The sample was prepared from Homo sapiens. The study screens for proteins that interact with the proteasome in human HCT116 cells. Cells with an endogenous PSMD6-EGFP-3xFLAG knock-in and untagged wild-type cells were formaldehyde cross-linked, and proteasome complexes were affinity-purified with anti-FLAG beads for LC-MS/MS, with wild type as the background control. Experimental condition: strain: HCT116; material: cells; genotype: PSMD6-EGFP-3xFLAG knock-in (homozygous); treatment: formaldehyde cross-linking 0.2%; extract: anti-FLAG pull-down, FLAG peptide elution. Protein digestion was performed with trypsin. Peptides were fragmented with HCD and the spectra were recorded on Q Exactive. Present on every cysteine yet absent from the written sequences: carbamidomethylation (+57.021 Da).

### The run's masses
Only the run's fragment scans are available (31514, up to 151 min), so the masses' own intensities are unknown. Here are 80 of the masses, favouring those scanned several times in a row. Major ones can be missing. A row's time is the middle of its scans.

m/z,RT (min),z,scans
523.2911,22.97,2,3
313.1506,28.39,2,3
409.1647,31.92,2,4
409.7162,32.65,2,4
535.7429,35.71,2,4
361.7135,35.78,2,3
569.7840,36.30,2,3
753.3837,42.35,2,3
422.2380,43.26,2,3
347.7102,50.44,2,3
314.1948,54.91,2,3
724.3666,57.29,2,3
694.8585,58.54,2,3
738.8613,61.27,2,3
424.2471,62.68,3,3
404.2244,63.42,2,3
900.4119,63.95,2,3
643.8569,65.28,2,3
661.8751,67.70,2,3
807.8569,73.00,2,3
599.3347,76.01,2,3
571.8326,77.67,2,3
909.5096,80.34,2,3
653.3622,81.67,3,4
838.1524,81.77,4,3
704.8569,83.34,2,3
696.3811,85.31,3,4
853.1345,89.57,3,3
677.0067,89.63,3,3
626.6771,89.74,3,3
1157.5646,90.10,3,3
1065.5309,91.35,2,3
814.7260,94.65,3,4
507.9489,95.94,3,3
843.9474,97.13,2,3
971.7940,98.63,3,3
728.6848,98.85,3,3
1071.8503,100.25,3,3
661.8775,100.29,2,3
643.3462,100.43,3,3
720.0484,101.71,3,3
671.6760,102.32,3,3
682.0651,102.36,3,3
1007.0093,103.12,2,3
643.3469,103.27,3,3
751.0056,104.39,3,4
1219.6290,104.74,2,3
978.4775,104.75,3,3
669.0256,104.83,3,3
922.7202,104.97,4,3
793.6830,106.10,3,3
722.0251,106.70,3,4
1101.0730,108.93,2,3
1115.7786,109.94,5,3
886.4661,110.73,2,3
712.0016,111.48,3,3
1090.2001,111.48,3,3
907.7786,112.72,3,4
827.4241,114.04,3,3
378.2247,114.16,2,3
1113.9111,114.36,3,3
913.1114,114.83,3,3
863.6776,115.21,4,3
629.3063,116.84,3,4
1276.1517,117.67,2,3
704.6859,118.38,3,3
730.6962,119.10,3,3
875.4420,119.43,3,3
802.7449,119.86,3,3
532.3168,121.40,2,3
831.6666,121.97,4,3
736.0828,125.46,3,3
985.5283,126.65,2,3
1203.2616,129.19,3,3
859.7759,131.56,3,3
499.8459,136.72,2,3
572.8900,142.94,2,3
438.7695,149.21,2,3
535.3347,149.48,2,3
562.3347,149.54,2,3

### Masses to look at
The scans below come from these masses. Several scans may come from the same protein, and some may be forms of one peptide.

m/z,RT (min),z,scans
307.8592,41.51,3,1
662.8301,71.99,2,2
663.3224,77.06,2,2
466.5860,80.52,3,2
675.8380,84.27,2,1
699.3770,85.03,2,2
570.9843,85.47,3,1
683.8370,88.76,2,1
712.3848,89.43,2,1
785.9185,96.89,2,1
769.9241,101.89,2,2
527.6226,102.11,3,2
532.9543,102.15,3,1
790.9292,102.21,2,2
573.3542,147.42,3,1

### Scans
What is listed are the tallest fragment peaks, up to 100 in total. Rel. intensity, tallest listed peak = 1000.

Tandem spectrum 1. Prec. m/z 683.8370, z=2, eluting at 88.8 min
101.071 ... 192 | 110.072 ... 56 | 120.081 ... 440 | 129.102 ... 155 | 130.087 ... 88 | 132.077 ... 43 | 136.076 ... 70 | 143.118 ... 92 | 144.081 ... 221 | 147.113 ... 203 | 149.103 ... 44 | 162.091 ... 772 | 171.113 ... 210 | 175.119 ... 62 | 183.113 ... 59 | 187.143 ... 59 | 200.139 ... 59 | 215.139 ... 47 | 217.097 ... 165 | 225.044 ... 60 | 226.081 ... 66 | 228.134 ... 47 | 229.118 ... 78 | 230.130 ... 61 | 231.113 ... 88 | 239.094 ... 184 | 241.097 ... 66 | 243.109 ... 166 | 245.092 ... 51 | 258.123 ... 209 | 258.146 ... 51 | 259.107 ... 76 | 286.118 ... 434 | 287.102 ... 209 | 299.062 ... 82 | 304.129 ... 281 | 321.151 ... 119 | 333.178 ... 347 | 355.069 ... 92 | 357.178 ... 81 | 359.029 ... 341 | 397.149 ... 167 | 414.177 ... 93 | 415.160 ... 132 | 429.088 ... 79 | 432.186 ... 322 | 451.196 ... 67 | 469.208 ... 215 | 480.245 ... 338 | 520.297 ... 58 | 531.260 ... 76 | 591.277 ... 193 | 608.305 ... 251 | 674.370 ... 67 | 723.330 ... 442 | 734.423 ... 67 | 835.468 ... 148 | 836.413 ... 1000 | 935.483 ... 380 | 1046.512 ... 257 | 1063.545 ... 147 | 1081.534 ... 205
Rank 1: (ac)-FNQVLDQFGEK, 40%
From: 26S proteasome non-ATPase regulatory subunit 3 (PSMD3, O43242), if the peptide is right
Peak identities: 147.113 -> y_1, 333.178 -> y_3, 480.245 -> y_4, 608.305 -> y_5, 723.330 -> y_6, 836.413 -> y_7, 935.483 -> y_8, 1063.545 -> y_9, 304.129 -> b_2, 432.186 -> b_3, 531.260 -> b_4, 129.102 -> y_1-H2O, 130.087 -> y_1-NH3, 258.146 -> y_2-H2O, 591.277 -> y_5-NH3, 1046.512 -> y_9-NH3, 286.118 -> b_2-H2O, 287.102 -> b_2-NH3, 414.177 -> b_3-H2O, 415.160 -> b_3-NH3, 162.091 -> a_1, 200.139 -> internal QV-CO, 228.134 -> internal QV, 229.118 -> internal LD, 243.109 -> internal NQ, 357.178 -> internal LDQ, 101.071 -> imm(Q), 120.081 -> imm(F)

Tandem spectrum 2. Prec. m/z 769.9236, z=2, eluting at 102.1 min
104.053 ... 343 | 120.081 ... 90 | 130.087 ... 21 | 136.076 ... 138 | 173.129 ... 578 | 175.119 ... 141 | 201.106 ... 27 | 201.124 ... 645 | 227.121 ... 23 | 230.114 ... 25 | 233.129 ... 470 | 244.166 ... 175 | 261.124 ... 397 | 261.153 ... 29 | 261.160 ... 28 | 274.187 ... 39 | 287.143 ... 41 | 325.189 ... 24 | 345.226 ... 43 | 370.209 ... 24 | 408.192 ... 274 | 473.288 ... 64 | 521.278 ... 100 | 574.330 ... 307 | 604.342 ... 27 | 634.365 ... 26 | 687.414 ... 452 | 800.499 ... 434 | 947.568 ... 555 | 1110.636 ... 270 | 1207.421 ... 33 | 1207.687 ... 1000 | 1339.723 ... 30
Rank 1: SLMPYFLLTQAVR, 99%
From: 26S proteasome non-ATPase regulatory subunit 3 (PSMD3, O43242)
Peak identities: 175.119 -> y_1, 274.187 -> y_2, 345.226 -> y_3, 473.288 -> y_4, 574.330 -> y_5, 687.414 -> y_6, 800.499 -> y_7, 947.568 -> y_8, 1110.636 -> y_9, 1207.687 -> y_10, 604.342 -> y_10(2+), 201.124 -> b_2, 173.129 -> a_2, 230.114 -> internal TQ, 233.129 -> internal PY-CO, 261.124 -> internal PY, 261.160 -> internal FL, 408.192 -> internal PYF, 521.278 -> internal PYFL, 634.365 -> internal PYFLL, 104.053 -> imm(M), 120.081 -> imm(F), 136.076 -> imm(Y)

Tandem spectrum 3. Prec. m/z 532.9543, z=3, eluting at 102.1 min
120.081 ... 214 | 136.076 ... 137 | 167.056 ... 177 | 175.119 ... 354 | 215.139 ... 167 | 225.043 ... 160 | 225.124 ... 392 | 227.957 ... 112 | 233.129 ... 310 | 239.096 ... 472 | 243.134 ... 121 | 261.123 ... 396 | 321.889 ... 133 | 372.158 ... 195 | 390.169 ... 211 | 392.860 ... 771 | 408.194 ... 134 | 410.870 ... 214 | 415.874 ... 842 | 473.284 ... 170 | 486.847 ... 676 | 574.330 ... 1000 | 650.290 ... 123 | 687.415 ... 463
Compared with scan 2, this peptide measures about 58.01 Da heavier. Shared peaks include scan 2's y_1, y_4, y_5 and y_6.
Rank 1: (ac)-SLM(ox)PYFLLTQAVR, 85%
From: 26S proteasome non-ATPase regulatory subunit 3 (PSMD3, O43242)
Peak identities: 175.119 -> y_1, 473.284 -> y_4, 574.330 -> y_5, 687.415 -> y_6, 243.134 -> b_2, 390.169 -> b_3, 650.290 -> b_5, 225.124 -> b_2-H2O, 372.158 -> b_3-H2O, 215.139 -> a_2, 233.129 -> internal PY-CO, 261.123 -> internal PY, 408.194 -> internal PYF, 120.081 -> imm(F), 136.076 -> imm(Y)

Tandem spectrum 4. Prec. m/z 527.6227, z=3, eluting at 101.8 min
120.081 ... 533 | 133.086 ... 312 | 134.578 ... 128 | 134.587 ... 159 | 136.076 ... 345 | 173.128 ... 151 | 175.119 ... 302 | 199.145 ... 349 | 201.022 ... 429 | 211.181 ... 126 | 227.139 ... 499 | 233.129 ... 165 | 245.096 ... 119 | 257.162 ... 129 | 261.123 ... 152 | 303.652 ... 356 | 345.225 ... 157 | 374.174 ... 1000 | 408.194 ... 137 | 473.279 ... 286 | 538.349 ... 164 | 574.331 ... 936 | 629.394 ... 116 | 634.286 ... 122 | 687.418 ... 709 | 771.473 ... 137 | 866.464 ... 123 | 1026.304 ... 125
Relative to scan 3, this peptide measures about 15.99 Da lighter. Shared peaks include scan 3's y_1, y_4, y_5 and y_6. Moved by the same mass: scan 3's b_2 to 227.139, b_3 to 374.174, b_5 to 634.286.
Rank 1: (+26)-SLM(ox)PYFLLTQAVR, 90%
From: 26S proteasome non-ATPase regulatory subunit 3 (PSMD3, O43242)
Peak identities: 175.119 -> y_1, 345.225 -> y_3, 473.279 -> y_4, 574.331 -> y_5, 687.418 -> y_6, 227.139 -> b_2, 374.174 -> b_3, 634.286 -> b_5, 257.162 -> y_2-NH3, 199.145 -> a_2, 233.129 -> internal PY-CO, 245.096 -> internal M(ox)P, 261.123 -> internal PY, 408.194 -> internal PYF, 120.081 -> imm(F), 136.076 -> imm(Y)

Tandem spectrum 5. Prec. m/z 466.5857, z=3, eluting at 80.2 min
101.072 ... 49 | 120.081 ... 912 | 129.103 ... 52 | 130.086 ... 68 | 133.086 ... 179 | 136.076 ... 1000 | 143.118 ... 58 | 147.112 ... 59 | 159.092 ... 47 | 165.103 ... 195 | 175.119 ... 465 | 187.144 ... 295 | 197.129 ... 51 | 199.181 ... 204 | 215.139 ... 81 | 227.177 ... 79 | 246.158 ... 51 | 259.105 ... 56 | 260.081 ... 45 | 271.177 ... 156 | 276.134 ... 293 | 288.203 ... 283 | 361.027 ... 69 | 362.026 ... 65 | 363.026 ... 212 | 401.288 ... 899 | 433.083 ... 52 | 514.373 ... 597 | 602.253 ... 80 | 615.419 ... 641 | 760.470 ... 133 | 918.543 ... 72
Rank 1: FQADGTYTLIIR, 99%
From: 26S proteasome non-ATPase regulatory subunit 3 (PSMD3, O43242)
Peak identities: 175.119 -> y_1, 288.203 -> y_2, 401.288 -> y_3, 514.373 -> y_4, 615.419 -> y_5, 276.134 -> b_2, 271.177 -> y_2-NH3, 760.470 -> y_6-H2O, 918.543 -> y_8-H2O, 259.105 -> b_2-NH3, 602.253 -> b_6-H2O, 187.144 -> internal TL-CO, 197.129 -> internal TL-H2O, 199.181 -> internal LI-CO, 215.139 -> internal TL, 227.177 -> internal LI, 101.072 -> imm(Q), 120.081 -> imm(F), 136.076 -> imm(Y)

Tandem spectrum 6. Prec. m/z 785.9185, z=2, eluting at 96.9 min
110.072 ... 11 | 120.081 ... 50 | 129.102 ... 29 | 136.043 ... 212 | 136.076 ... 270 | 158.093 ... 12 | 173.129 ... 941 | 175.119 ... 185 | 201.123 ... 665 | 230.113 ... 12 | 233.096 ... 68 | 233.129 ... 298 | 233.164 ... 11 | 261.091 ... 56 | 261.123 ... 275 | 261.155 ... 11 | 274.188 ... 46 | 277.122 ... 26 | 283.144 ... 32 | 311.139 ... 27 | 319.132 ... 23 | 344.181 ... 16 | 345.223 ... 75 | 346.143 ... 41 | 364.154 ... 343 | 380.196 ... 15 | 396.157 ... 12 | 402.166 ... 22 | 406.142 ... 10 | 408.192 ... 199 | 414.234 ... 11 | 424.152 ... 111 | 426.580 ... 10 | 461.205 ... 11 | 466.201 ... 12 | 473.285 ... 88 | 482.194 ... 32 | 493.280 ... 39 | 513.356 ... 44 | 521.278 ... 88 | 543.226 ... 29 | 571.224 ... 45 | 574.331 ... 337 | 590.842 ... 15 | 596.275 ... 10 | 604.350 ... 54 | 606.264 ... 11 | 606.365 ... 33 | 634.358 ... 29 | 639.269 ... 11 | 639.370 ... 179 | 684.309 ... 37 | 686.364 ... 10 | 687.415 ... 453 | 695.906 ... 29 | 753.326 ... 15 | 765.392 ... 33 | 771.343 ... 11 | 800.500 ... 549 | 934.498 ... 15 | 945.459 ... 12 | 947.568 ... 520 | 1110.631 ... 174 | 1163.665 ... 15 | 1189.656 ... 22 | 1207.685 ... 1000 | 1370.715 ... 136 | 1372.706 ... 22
Against scan 2, the neutral mass is about 31.99 Da heavier. Shared peaks include that scan's y_4, y_5, y_6, y_7, y_8, y_9, y_10 and y_10(2+).
Rank 1: SLM(diox)PYFLLTQAVR, 90%
From: 26S proteasome non-ATPase regulatory subunit 3 (PSMD3, O43242)
Peak identities: 175.119 -> y_1, 274.188 -> y_2, 345.223 -> y_3, 473.285 -> y_4, 574.331 -> y_5, 687.415 -> y_6, 800.500 -> y_7, 947.568 -> y_8, 1110.631 -> y_9, 1207.685 -> y_10, 604.350 -> y_10(2+), 1370.715 -> y_11, 201.123 -> b_2, 364.154 -> b_3, 461.205 -> b_4, 771.343 -> b_6, 158.093 -> y_1-NH3, 346.143 -> b_3-H2O, 606.264 -> b_5-H2O, 753.326 -> b_6-H2O, 173.129 -> a_2, 230.113 -> internal TQ, 233.096 -> internal M(diox)P-CO, 233.129 -> internal PY-CO, 261.091 -> internal M(diox)P, 261.123 -> internal PY, 277.122 -> internal LM(diox), 283.144 -> internal YF-CO, 311.139 -> internal YF, 408.192 -> internal PYF, 414.234 -> internal LTQA, 424.152 -> internal M(diox)PY, 521.278 -> internal PYFL, 571.224 -> internal M(diox)PYF, 634.358 -> internal PYFLL, 120.081 -> imm(F), 136.076 -> imm(Y)

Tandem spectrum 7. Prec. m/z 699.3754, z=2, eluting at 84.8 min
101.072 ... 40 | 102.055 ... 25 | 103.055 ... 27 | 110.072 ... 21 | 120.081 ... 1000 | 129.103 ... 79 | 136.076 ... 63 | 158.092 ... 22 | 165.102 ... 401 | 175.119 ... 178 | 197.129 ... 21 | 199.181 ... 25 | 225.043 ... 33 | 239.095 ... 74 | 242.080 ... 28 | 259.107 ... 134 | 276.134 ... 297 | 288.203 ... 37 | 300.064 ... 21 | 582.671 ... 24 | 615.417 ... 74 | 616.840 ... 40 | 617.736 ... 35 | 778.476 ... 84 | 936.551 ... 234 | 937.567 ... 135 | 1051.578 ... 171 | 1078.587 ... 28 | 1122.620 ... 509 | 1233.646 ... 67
The same neutral mass as scan 5, in a different charge state, but 5 min later. Recurring here: scan 5's b_2, y_1, y_2 and y_5.
Rank 1: FQADGTYTLIIR, 99%
From: 26S proteasome non-ATPase regulatory subunit 3 (PSMD3, O43242)
Peak identities: 175.119 -> y_1, 288.203 -> y_2, 615.417 -> y_5, 778.476 -> y_6, 936.551 -> y_8, 1051.578 -> y_9, 1122.620 -> y_10, 276.134 -> b_2, 158.092 -> y_1-NH3, 1233.646 -> y_11-NH3, 616.840 -> y_11-H2O(2+), 259.107 -> b_2-NH3, 101.072 -> imm(Q), 120.081 -> imm(F), 136.076 -> imm(Y)

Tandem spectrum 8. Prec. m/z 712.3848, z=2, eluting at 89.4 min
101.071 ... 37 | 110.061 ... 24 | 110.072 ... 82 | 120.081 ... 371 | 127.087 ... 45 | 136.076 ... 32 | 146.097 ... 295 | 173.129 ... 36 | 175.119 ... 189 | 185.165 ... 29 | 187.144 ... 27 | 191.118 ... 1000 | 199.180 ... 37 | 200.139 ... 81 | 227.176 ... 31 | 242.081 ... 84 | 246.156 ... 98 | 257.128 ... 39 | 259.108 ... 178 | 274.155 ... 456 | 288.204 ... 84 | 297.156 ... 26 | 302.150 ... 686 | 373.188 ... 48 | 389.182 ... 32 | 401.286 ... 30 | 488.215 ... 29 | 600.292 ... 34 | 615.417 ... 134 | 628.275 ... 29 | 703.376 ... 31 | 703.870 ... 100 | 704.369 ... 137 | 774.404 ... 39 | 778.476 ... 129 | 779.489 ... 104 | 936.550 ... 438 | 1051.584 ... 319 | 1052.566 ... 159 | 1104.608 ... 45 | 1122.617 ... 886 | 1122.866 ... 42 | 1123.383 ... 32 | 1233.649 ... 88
Compared with scan 7, this peptide measures about 26.02 Da heavier. Recurring here: scan 7's y_1, y_2, y_5, y_6, y_8, y_9 and y_10. Moved by the same mass: that scan's b_2 to 302.150.
Rank 1: (+26)-FQADGTYTLIIR, 85%
From: 26S proteasome non-ATPase regulatory subunit 3 (PSMD3, O43242)
Peak identities: 175.119 -> y_1, 288.204 -> y_2, 401.286 -> y_3, 615.417 -> y_5, 778.476 -> y_6, 936.550 -> y_8, 1051.584 -> y_9, 1122.617 -> y_10, 302.150 -> b_2, 373.188 -> b_3, 488.215 -> b_4, 1104.608 -> y_10-H2O, 1233.649 -> y_11-NH3, 628.275 -> b_6-H2O, 146.097 -> a_1, 274.155 -> a_2, 703.376 -> precursor-H2O(2+), 703.870 -> precursor-NH3(2+), 199.180 -> internal LI-CO, 227.176 -> internal LI, 101.071 -> imm(Q), 120.081 -> imm(F), 136.076 -> imm(Y), 704.369 -> precursor-NH3(2+)+i

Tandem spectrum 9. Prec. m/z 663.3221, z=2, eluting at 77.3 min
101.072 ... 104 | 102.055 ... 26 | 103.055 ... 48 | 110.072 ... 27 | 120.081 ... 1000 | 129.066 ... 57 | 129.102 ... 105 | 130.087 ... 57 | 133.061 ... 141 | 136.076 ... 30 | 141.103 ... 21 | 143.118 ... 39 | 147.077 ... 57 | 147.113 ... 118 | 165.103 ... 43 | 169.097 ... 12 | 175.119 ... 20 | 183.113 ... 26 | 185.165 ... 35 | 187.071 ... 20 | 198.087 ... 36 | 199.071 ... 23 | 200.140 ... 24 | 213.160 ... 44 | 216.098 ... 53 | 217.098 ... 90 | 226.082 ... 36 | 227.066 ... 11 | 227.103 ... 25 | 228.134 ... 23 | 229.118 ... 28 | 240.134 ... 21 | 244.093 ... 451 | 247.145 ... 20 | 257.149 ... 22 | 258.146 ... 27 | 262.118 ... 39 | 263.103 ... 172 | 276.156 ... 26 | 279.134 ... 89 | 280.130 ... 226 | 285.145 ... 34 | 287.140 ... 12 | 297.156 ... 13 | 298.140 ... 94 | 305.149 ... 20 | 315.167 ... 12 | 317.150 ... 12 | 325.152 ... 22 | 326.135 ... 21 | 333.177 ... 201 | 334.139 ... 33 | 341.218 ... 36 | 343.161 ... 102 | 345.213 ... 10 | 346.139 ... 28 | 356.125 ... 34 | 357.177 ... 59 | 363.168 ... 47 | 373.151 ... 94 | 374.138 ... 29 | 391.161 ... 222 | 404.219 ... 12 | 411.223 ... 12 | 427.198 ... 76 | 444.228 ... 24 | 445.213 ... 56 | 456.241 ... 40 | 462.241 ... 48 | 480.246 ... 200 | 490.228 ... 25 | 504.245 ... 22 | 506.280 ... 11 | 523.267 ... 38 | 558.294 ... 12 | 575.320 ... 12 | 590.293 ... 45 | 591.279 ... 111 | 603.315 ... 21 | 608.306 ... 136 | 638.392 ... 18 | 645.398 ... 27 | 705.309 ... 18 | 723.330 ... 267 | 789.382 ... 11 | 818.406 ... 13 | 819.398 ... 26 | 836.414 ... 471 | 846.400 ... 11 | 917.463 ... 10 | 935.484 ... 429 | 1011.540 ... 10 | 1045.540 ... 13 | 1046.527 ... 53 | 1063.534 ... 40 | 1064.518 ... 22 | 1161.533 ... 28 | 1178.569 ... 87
Rank 1: FN(deam)QVLDQFGEK, 99%
From: 26S proteasome non-ATPase regulatory subunit 3 (PSMD3, O43242)
Peak identities: 147.113 -> y_1, 276.156 -> y_2, 333.177 -> y_3, 480.246 -> y_4, 608.306 -> y_5, 723.330 -> y_6, 836.414 -> y_7, 935.484 -> y_8, 1063.534 -> y_9, 1178.569 -> y_10, 263.103 -> b_2, 391.161 -> b_3, 490.228 -> b_4, 603.315 -> b_5, 846.400 -> b_7, 129.102 -> y_1-H2O, 130.087 -> y_1-NH3, 258.146 -> y_2-H2O, 315.167 -> y_3-H2O, 590.293 -> y_5-H2O, 591.279 -> y_5-NH3, 818.406 -> y_7-H2O, 1045.540 -> y_9-H2O, 523.267 -> y_9-H2O(2+), 373.151 -> b_3-H2O, 374.138 -> b_3-NH3, 1161.533 -> b_10-H2O, 363.168 -> a_3, 575.320 -> a_5, 185.165 -> internal VL-CO, 187.071 -> internal GE, 200.140 -> internal QV-CO, 213.160 -> internal VL, 216.098 -> internal N(deam)Q-CO, 228.134 -> internal QV, 229.118 -> internal LD, 244.093 -> internal N(deam)Q, 334.139 -> internal FGE, 341.218 -> internal QVL, 343.161 -> internal N(deam)QV, 357.177 -> internal LDQ, 504.245 -> internal LDQF, 101.072 -> imm(Q), 102.055 -> imm(E), 120.081 -> imm(F)

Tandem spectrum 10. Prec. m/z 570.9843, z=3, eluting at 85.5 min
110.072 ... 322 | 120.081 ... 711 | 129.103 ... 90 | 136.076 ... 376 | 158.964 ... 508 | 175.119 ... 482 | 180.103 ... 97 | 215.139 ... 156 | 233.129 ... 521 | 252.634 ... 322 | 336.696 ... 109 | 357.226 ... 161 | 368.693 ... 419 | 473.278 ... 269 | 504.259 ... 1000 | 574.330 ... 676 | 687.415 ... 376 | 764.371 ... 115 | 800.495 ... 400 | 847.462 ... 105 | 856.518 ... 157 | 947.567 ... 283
Against scan 3, this peptide measures about 114.09 Da heavier. The peaks in common include that scan's y_1, y_4, y_5 and y_6. Shifted by that mass: scan 3's b_2 to 357.226 (b_3 here), b_3 to 504.259 (b_4 here), b_5 to 764.371 (b_6 here).
Rank 1: RSLM(ox)PYFLLTQAVR, 99%
From: 26S proteasome non-ATPase regulatory subunit 3 (PSMD3, O43242)
Peak identities: 175.119 -> y_1, 473.278 -> y_4, 574.330 -> y_5, 687.415 -> y_6, 800.495 -> y_7, 947.567 -> y_8, 357.226 -> b_3, 504.259 -> b_4, 252.634 -> b_4(2+), 764.371 -> b_6, 215.139 -> internal LT, 120.081 -> imm(F), 136.076 -> imm(Y)

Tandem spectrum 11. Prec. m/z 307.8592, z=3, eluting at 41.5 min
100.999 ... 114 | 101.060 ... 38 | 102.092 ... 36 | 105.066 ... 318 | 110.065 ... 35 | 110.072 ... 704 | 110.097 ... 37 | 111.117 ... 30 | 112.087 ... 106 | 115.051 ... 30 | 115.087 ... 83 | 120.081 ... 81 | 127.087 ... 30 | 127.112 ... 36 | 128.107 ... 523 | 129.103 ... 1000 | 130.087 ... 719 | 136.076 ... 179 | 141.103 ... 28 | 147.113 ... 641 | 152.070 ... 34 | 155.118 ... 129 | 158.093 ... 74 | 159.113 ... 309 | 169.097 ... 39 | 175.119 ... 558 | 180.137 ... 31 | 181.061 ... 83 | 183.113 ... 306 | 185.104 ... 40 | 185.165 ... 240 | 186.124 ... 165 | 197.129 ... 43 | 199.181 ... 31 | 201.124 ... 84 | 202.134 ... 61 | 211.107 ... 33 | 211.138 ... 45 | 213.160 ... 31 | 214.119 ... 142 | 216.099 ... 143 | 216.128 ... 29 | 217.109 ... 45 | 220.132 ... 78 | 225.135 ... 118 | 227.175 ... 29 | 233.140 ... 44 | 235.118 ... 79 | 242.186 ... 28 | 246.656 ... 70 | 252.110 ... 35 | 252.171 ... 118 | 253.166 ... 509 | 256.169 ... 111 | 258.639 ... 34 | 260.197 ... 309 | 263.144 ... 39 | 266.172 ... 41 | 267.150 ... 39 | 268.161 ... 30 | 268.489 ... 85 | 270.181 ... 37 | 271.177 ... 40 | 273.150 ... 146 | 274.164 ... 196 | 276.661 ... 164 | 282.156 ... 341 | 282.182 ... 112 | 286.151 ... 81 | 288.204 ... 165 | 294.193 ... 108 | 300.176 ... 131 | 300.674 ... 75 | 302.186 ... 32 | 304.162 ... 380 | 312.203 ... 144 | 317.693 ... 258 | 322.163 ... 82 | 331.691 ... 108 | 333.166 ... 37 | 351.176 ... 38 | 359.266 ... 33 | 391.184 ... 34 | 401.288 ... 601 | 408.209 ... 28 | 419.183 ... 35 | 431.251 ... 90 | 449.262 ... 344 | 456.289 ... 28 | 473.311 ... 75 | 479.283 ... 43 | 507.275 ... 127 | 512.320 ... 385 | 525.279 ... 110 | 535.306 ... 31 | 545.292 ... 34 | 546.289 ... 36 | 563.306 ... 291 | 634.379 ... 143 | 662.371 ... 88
Rank 1: (ac)-LRHNVIK, 55%
From: 26S proteasome non-ATPase regulatory subunit 3 (PSMD3, O43242), if the peptide is right
Peak identities: 147.113 -> y_1, 260.197 -> y_2, 359.266 -> y_3, 180.137 -> y_3(2+), 473.311 -> y_4, 312.203 -> b_2, 449.262 -> b_3, 225.135 -> b_3(2+), 563.306 -> b_4, 282.156 -> b_4(2+), 662.371 -> b_5, 331.691 -> b_5(2+), 129.103 -> y_1-H2O, 130.087 -> y_1-NH3, 242.186 -> y_2-H2O, 294.193 -> b_2-H2O, 431.251 -> b_3-H2O, 216.128 -> b_3-H2O(2+), 545.292 -> b_4-H2O, 273.150 -> b_4-H2O(2+), 128.107 -> a_1, 634.379 -> a_5, 302.186 -> precursor-NH3(3+), 351.176 -> internal HNV, 408.209 -> internal RHN, 507.275 -> internal RHNV, 110.072 -> imm(H), 112.087 -> imm(R-NH3)

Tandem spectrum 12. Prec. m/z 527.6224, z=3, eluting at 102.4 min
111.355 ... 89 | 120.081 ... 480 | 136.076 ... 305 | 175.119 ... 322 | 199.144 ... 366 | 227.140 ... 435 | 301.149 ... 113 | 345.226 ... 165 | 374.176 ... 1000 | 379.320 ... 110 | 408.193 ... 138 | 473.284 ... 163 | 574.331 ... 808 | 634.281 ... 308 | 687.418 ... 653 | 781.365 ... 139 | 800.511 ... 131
The same precursor as scan 4. The peaks in common include scan 4's b_2, b_3, y_1, y_3, y_4, y_5 and y_6.
Rank 1: (+26)-SLM(ox)PYFLLTQAVR, 85%
From: 26S proteasome non-ATPase regulatory subunit 3 (PSMD3, O43242)
Peak identities: 175.119 -> y_1, 345.226 -> y_3, 473.284 -> y_4, 574.331 -> y_5, 687.418 -> y_6, 800.511 -> y_7, 227.140 -> b_2, 374.176 -> b_3, 781.365 -> b_6, 199.144 -> a_2, 301.149 -> internal TQA, 408.193 -> internal PYF, 120.081 -> imm(F), 136.076 -> imm(Y)

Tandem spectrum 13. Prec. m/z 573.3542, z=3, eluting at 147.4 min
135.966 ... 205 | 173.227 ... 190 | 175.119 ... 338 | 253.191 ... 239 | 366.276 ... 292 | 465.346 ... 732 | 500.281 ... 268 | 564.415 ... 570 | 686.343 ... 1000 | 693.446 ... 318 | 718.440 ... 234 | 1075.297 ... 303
Rank 1: (+26)-LLIVVELLLGEIPDR, 90%
From: 26S proteasome non-ATPase regulatory subunit 3 (PSMD3, O43242)
Peak identities: 175.119 -> y_1, 500.281 -> y_4, 686.343 -> y_6, 253.191 -> b_2, 366.276 -> b_3, 465.346 -> b_4, 564.415 -> b_5, 693.446 -> b_6

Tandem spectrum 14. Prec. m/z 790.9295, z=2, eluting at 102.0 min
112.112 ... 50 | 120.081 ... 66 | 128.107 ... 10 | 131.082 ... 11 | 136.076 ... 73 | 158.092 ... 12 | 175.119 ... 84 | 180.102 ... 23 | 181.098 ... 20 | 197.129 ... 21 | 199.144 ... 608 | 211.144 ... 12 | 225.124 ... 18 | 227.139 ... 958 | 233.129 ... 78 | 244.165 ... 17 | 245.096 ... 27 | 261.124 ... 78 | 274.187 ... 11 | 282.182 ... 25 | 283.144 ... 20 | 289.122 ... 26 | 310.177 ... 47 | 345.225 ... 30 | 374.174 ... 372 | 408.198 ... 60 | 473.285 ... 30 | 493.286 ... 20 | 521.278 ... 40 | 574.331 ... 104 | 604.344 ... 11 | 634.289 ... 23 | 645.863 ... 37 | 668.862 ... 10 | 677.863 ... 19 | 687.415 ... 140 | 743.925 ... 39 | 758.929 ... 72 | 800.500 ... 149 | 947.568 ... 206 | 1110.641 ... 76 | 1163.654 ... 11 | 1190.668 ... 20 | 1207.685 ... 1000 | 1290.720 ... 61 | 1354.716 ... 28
The same neutral mass as scan 12, in a different charge state and at about the same time. Shared peaks include scan 12's b_2, b_3, y_1, y_3, y_4, y_5, y_6 and y_7.
Rank 1: (+26)-SLM(ox)PYFLLTQAVR, 85%
From: 26S proteasome non-ATPase regulatory subunit 3 (PSMD3, O43242)
Peak identities: 175.119 -> y_1, 274.187 -> y_2, 345.225 -> y_3, 473.285 -> y_4, 574.331 -> y_5, 687.415 -> y_6, 800.500 -> y_7, 947.568 -> y_8, 1110.641 -> y_9, 1207.685 -> y_10, 604.344 -> y_10(2+), 1354.716 -> y_11, 677.863 -> y_11(2+), 227.139 -> b_2, 374.174 -> b_3, 634.289 -> b_5, 158.092 -> y_1-NH3, 1190.668 -> y_10-NH3, 1290.720 -> y_11-CH4SO, 645.863 -> y_11-CH4SO(2+), 668.862 -> y_11-H2O(2+), 310.177 -> b_3-CH4SO, 199.144 -> a_2, 758.929 -> precursor-CH4SO(2+), 245.096 -> internal M(ox)P, 261.124 -> internal LM(ox), 521.278 -> internal PYFL, 120.081 -> imm(F), 136.076 -> imm(Y)

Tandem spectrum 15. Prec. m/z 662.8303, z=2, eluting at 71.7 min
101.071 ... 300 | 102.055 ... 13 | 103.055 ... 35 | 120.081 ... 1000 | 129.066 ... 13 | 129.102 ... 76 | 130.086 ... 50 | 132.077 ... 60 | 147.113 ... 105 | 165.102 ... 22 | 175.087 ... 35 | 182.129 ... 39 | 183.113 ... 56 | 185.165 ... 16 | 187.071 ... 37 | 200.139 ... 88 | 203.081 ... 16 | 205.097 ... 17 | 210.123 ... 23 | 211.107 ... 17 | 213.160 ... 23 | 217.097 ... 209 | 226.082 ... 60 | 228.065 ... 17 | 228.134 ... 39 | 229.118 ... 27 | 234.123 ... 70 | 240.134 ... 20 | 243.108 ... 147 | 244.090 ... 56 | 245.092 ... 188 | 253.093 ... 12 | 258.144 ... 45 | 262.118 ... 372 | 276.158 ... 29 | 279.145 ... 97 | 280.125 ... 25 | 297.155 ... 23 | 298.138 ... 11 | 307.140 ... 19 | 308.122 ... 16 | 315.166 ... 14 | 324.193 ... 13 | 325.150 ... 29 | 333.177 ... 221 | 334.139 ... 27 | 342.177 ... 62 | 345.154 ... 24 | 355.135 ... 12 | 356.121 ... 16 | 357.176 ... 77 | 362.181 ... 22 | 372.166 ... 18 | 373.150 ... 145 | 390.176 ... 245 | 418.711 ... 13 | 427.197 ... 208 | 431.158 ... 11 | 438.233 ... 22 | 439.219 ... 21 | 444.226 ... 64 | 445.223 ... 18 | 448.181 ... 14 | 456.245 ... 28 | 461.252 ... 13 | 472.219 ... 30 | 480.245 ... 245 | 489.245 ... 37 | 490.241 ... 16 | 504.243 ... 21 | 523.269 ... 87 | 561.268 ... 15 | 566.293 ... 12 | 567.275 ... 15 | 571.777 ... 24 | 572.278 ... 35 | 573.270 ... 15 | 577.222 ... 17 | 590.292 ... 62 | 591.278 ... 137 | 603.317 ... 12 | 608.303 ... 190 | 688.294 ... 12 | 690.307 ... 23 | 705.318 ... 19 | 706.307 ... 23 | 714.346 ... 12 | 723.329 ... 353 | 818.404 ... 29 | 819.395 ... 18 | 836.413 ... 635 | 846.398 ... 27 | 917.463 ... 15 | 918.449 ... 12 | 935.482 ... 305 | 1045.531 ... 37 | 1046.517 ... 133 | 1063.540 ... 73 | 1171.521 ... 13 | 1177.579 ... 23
Relative to scan 9, the neutral mass is about 0.98 Da lighter. Recurring here: that scan's y_2, y_3, y_4, y_5, y_6, y_7, y_8 and y_9. Moved by the same mass: that scan's b_2 to 262.118, b_3 to 390.176, b_4 to 489.245, y_10 to 1177.579.
Rank 1: FNQVLDQFGEK, 99%
From: 26S proteasome non-ATPase regulatory subunit 3 (PSMD3, O43242)
Peak identities: 147.113 -> y_1, 276.158 -> y_2, 333.177 -> y_3, 480.245 -> y_4, 608.303 -> y_5, 723.329 -> y_6, 836.413 -> y_7, 418.711 -> y_7(2+), 935.482 -> y_8, 1063.540 -> y_9, 1177.579 -> y_10, 262.118 -> b_2, 390.176 -> b_3, 489.245 -> b_4, 129.102 -> y_1-H2O, 130.086 -> y_1-NH3, 258.144 -> y_2-H2O, 315.166 -> y_3-H2O, 590.292 -> y_5-H2O, 591.278 -> y_5-NH3, 705.318 -> y_6-H2O, 706.307 -> y_6-NH3, 818.404 -> y_7-H2O, 917.463 -> y_8-H2O, 918.449 -> y_8-NH3, 1045.531 -> y_9-H2O, 1046.517 -> y_9-NH3, 523.269 -> y_9-H2O(2+), 245.092 -> b_2-NH3, 372.166 -> b_3-H2O, 373.150 -> b_3-NH3, 472.219 -> b_4-NH3, 234.123 -> a_2, 362.181 -> a_3, 461.252 -> a_4, 185.165 -> internal VL-CO, 187.071 -> internal GE, 200.139 -> internal QV-CO, 205.097 -> internal FG, 213.160 -> internal VL, 228.134 -> internal QV, 229.118 -> internal LD, 243.108 -> internal NQ, 334.139 -> internal FGE, 342.177 -> internal NQV, 357.176 -> internal LDQ, 448.181 -> internal DQFG, 456.245 -> internal QVLD, 504.243 -> internal LDQF, 101.071 -> imm(Q), 102.055 -> imm(E), 120.081 -> imm(F)

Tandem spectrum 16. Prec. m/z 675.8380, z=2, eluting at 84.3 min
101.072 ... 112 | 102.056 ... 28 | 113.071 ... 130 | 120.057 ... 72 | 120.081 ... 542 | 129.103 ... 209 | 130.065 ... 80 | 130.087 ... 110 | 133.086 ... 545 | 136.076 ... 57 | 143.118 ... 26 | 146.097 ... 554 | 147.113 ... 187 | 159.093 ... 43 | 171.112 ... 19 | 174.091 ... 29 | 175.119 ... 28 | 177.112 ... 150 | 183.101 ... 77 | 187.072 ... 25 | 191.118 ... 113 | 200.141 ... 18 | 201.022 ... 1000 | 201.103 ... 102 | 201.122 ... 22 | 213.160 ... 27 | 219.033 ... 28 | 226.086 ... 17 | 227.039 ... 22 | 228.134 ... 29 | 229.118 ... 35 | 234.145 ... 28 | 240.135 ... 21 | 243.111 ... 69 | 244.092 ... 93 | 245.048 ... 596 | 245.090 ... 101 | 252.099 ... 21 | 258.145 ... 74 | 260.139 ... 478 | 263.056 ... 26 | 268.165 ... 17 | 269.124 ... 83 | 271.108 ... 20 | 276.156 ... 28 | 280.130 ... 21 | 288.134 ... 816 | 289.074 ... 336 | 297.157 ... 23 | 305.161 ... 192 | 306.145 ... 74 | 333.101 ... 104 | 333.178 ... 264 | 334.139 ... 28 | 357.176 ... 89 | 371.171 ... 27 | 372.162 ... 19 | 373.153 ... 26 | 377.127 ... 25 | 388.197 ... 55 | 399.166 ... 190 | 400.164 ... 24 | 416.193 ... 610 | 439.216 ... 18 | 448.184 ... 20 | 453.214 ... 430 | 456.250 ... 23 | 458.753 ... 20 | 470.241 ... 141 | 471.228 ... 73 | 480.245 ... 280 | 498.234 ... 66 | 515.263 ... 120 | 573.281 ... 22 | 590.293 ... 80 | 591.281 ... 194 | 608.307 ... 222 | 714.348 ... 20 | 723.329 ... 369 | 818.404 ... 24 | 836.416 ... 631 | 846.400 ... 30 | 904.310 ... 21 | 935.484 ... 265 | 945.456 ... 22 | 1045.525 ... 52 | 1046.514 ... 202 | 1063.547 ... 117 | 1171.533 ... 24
Against scan 15, this peptide measures about 26.02 Da heavier. The peaks in common include that scan's y_2, y_3, y_4, y_5, y_6, y_7, y_8 and y_9. Moved by the same mass: scan 15's b_2 to 288.134, b_3 to 416.193, b_4 to 515.263.
Rank 1: (+26)-FNQVLDQFGEK, 80%
From: 26S proteasome non-ATPase regulatory subunit 3 (PSMD3, O43242), if the peptide is right
Peak identities: 147.113 -> y_1, 276.156 -> y_2, 333.178 -> y_3, 480.245 -> y_4, 608.307 -> y_5, 723.329 -> y_6, 836.416 -> y_7, 935.484 -> y_8, 1063.547 -> y_9, 174.091 -> b_1, 288.134 -> b_2, 416.193 -> b_3, 515.263 -> b_4, 129.103 -> y_1-H2O, 130.087 -> y_1-NH3, 258.145 -> y_2-H2O, 590.293 -> y_5-H2O, 591.281 -> y_5-NH3, 818.404 -> y_7-H2O, 1045.525 -> y_9-H2O, 1046.514 -> y_9-NH3, 271.108 -> b_2-NH3, 399.166 -> b_3-NH3, 498.234 -> b_4-NH3, 146.097 -> a_1, 260.139 -> a_2, 388.197 -> a_3, 187.072 -> internal GE, 200.141 -> internal QV-CO, 201.122 -> internal LD-CO, 213.160 -> internal VL, 228.134 -> internal QV, 229.118 -> internal LD, 244.092 -> internal DQ, 334.139 -> internal FGE, 357.176 -> internal LDQ, 448.184 -> internal DQFG, 101.072 -> imm(Q), 102.056 -> imm(E), 120.081 -> imm(F)

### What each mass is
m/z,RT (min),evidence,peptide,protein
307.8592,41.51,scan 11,(ac)-LRHNVIK (uncertain),"PSMD3, if the peptide is right"
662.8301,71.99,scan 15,FNQVLDQFGEK,PSMD3
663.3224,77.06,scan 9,FN(deam)QVLDQFGEK,PSMD3
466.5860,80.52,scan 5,FQADGTYTLIIR,PSMD3
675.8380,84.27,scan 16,(+26)-FNQVLDQFGEK (uncertain),"PSMD3, if the peptide is right"
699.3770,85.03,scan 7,FQADGTYTLIIR,PSMD3
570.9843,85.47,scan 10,RSLM(ox)PYFLLTQAVR,PSMD3
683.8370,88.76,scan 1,(ac)-FNQVLDQFGEK (only a guess),"PSMD3, if the peptide is right"
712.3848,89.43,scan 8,(+26)-FQADGTYTLIIR,PSMD3
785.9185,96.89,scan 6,SLM(diox)PYFLLTQAVR,PSMD3
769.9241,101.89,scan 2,SLMPYFLLTQAVR,PSMD3
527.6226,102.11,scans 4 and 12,(+26)-SLM(ox)PYFLLTQAVR,PSMD3
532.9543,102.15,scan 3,(ac)-SLM(ox)PYFLLTQAVR,PSMD3
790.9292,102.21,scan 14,(+26)-SLM(ox)PYFLLTQAVR,PSMD3
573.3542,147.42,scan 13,(+26)-LLIVVELLLGEIPDR,PSMD3

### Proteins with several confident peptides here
- Scans 2, 3, 4, 5, 6, 7, 8, 9, 10, 12, 13, 14 and 15: 5 peptides of 26S proteasome non-ATPase regulatory subunit 3 (PSMD3, O43242). These scans cover residues 331-345, 355-368 and 375-397 of its 534 residues. Scans 1, 11 and 16 may belong here too.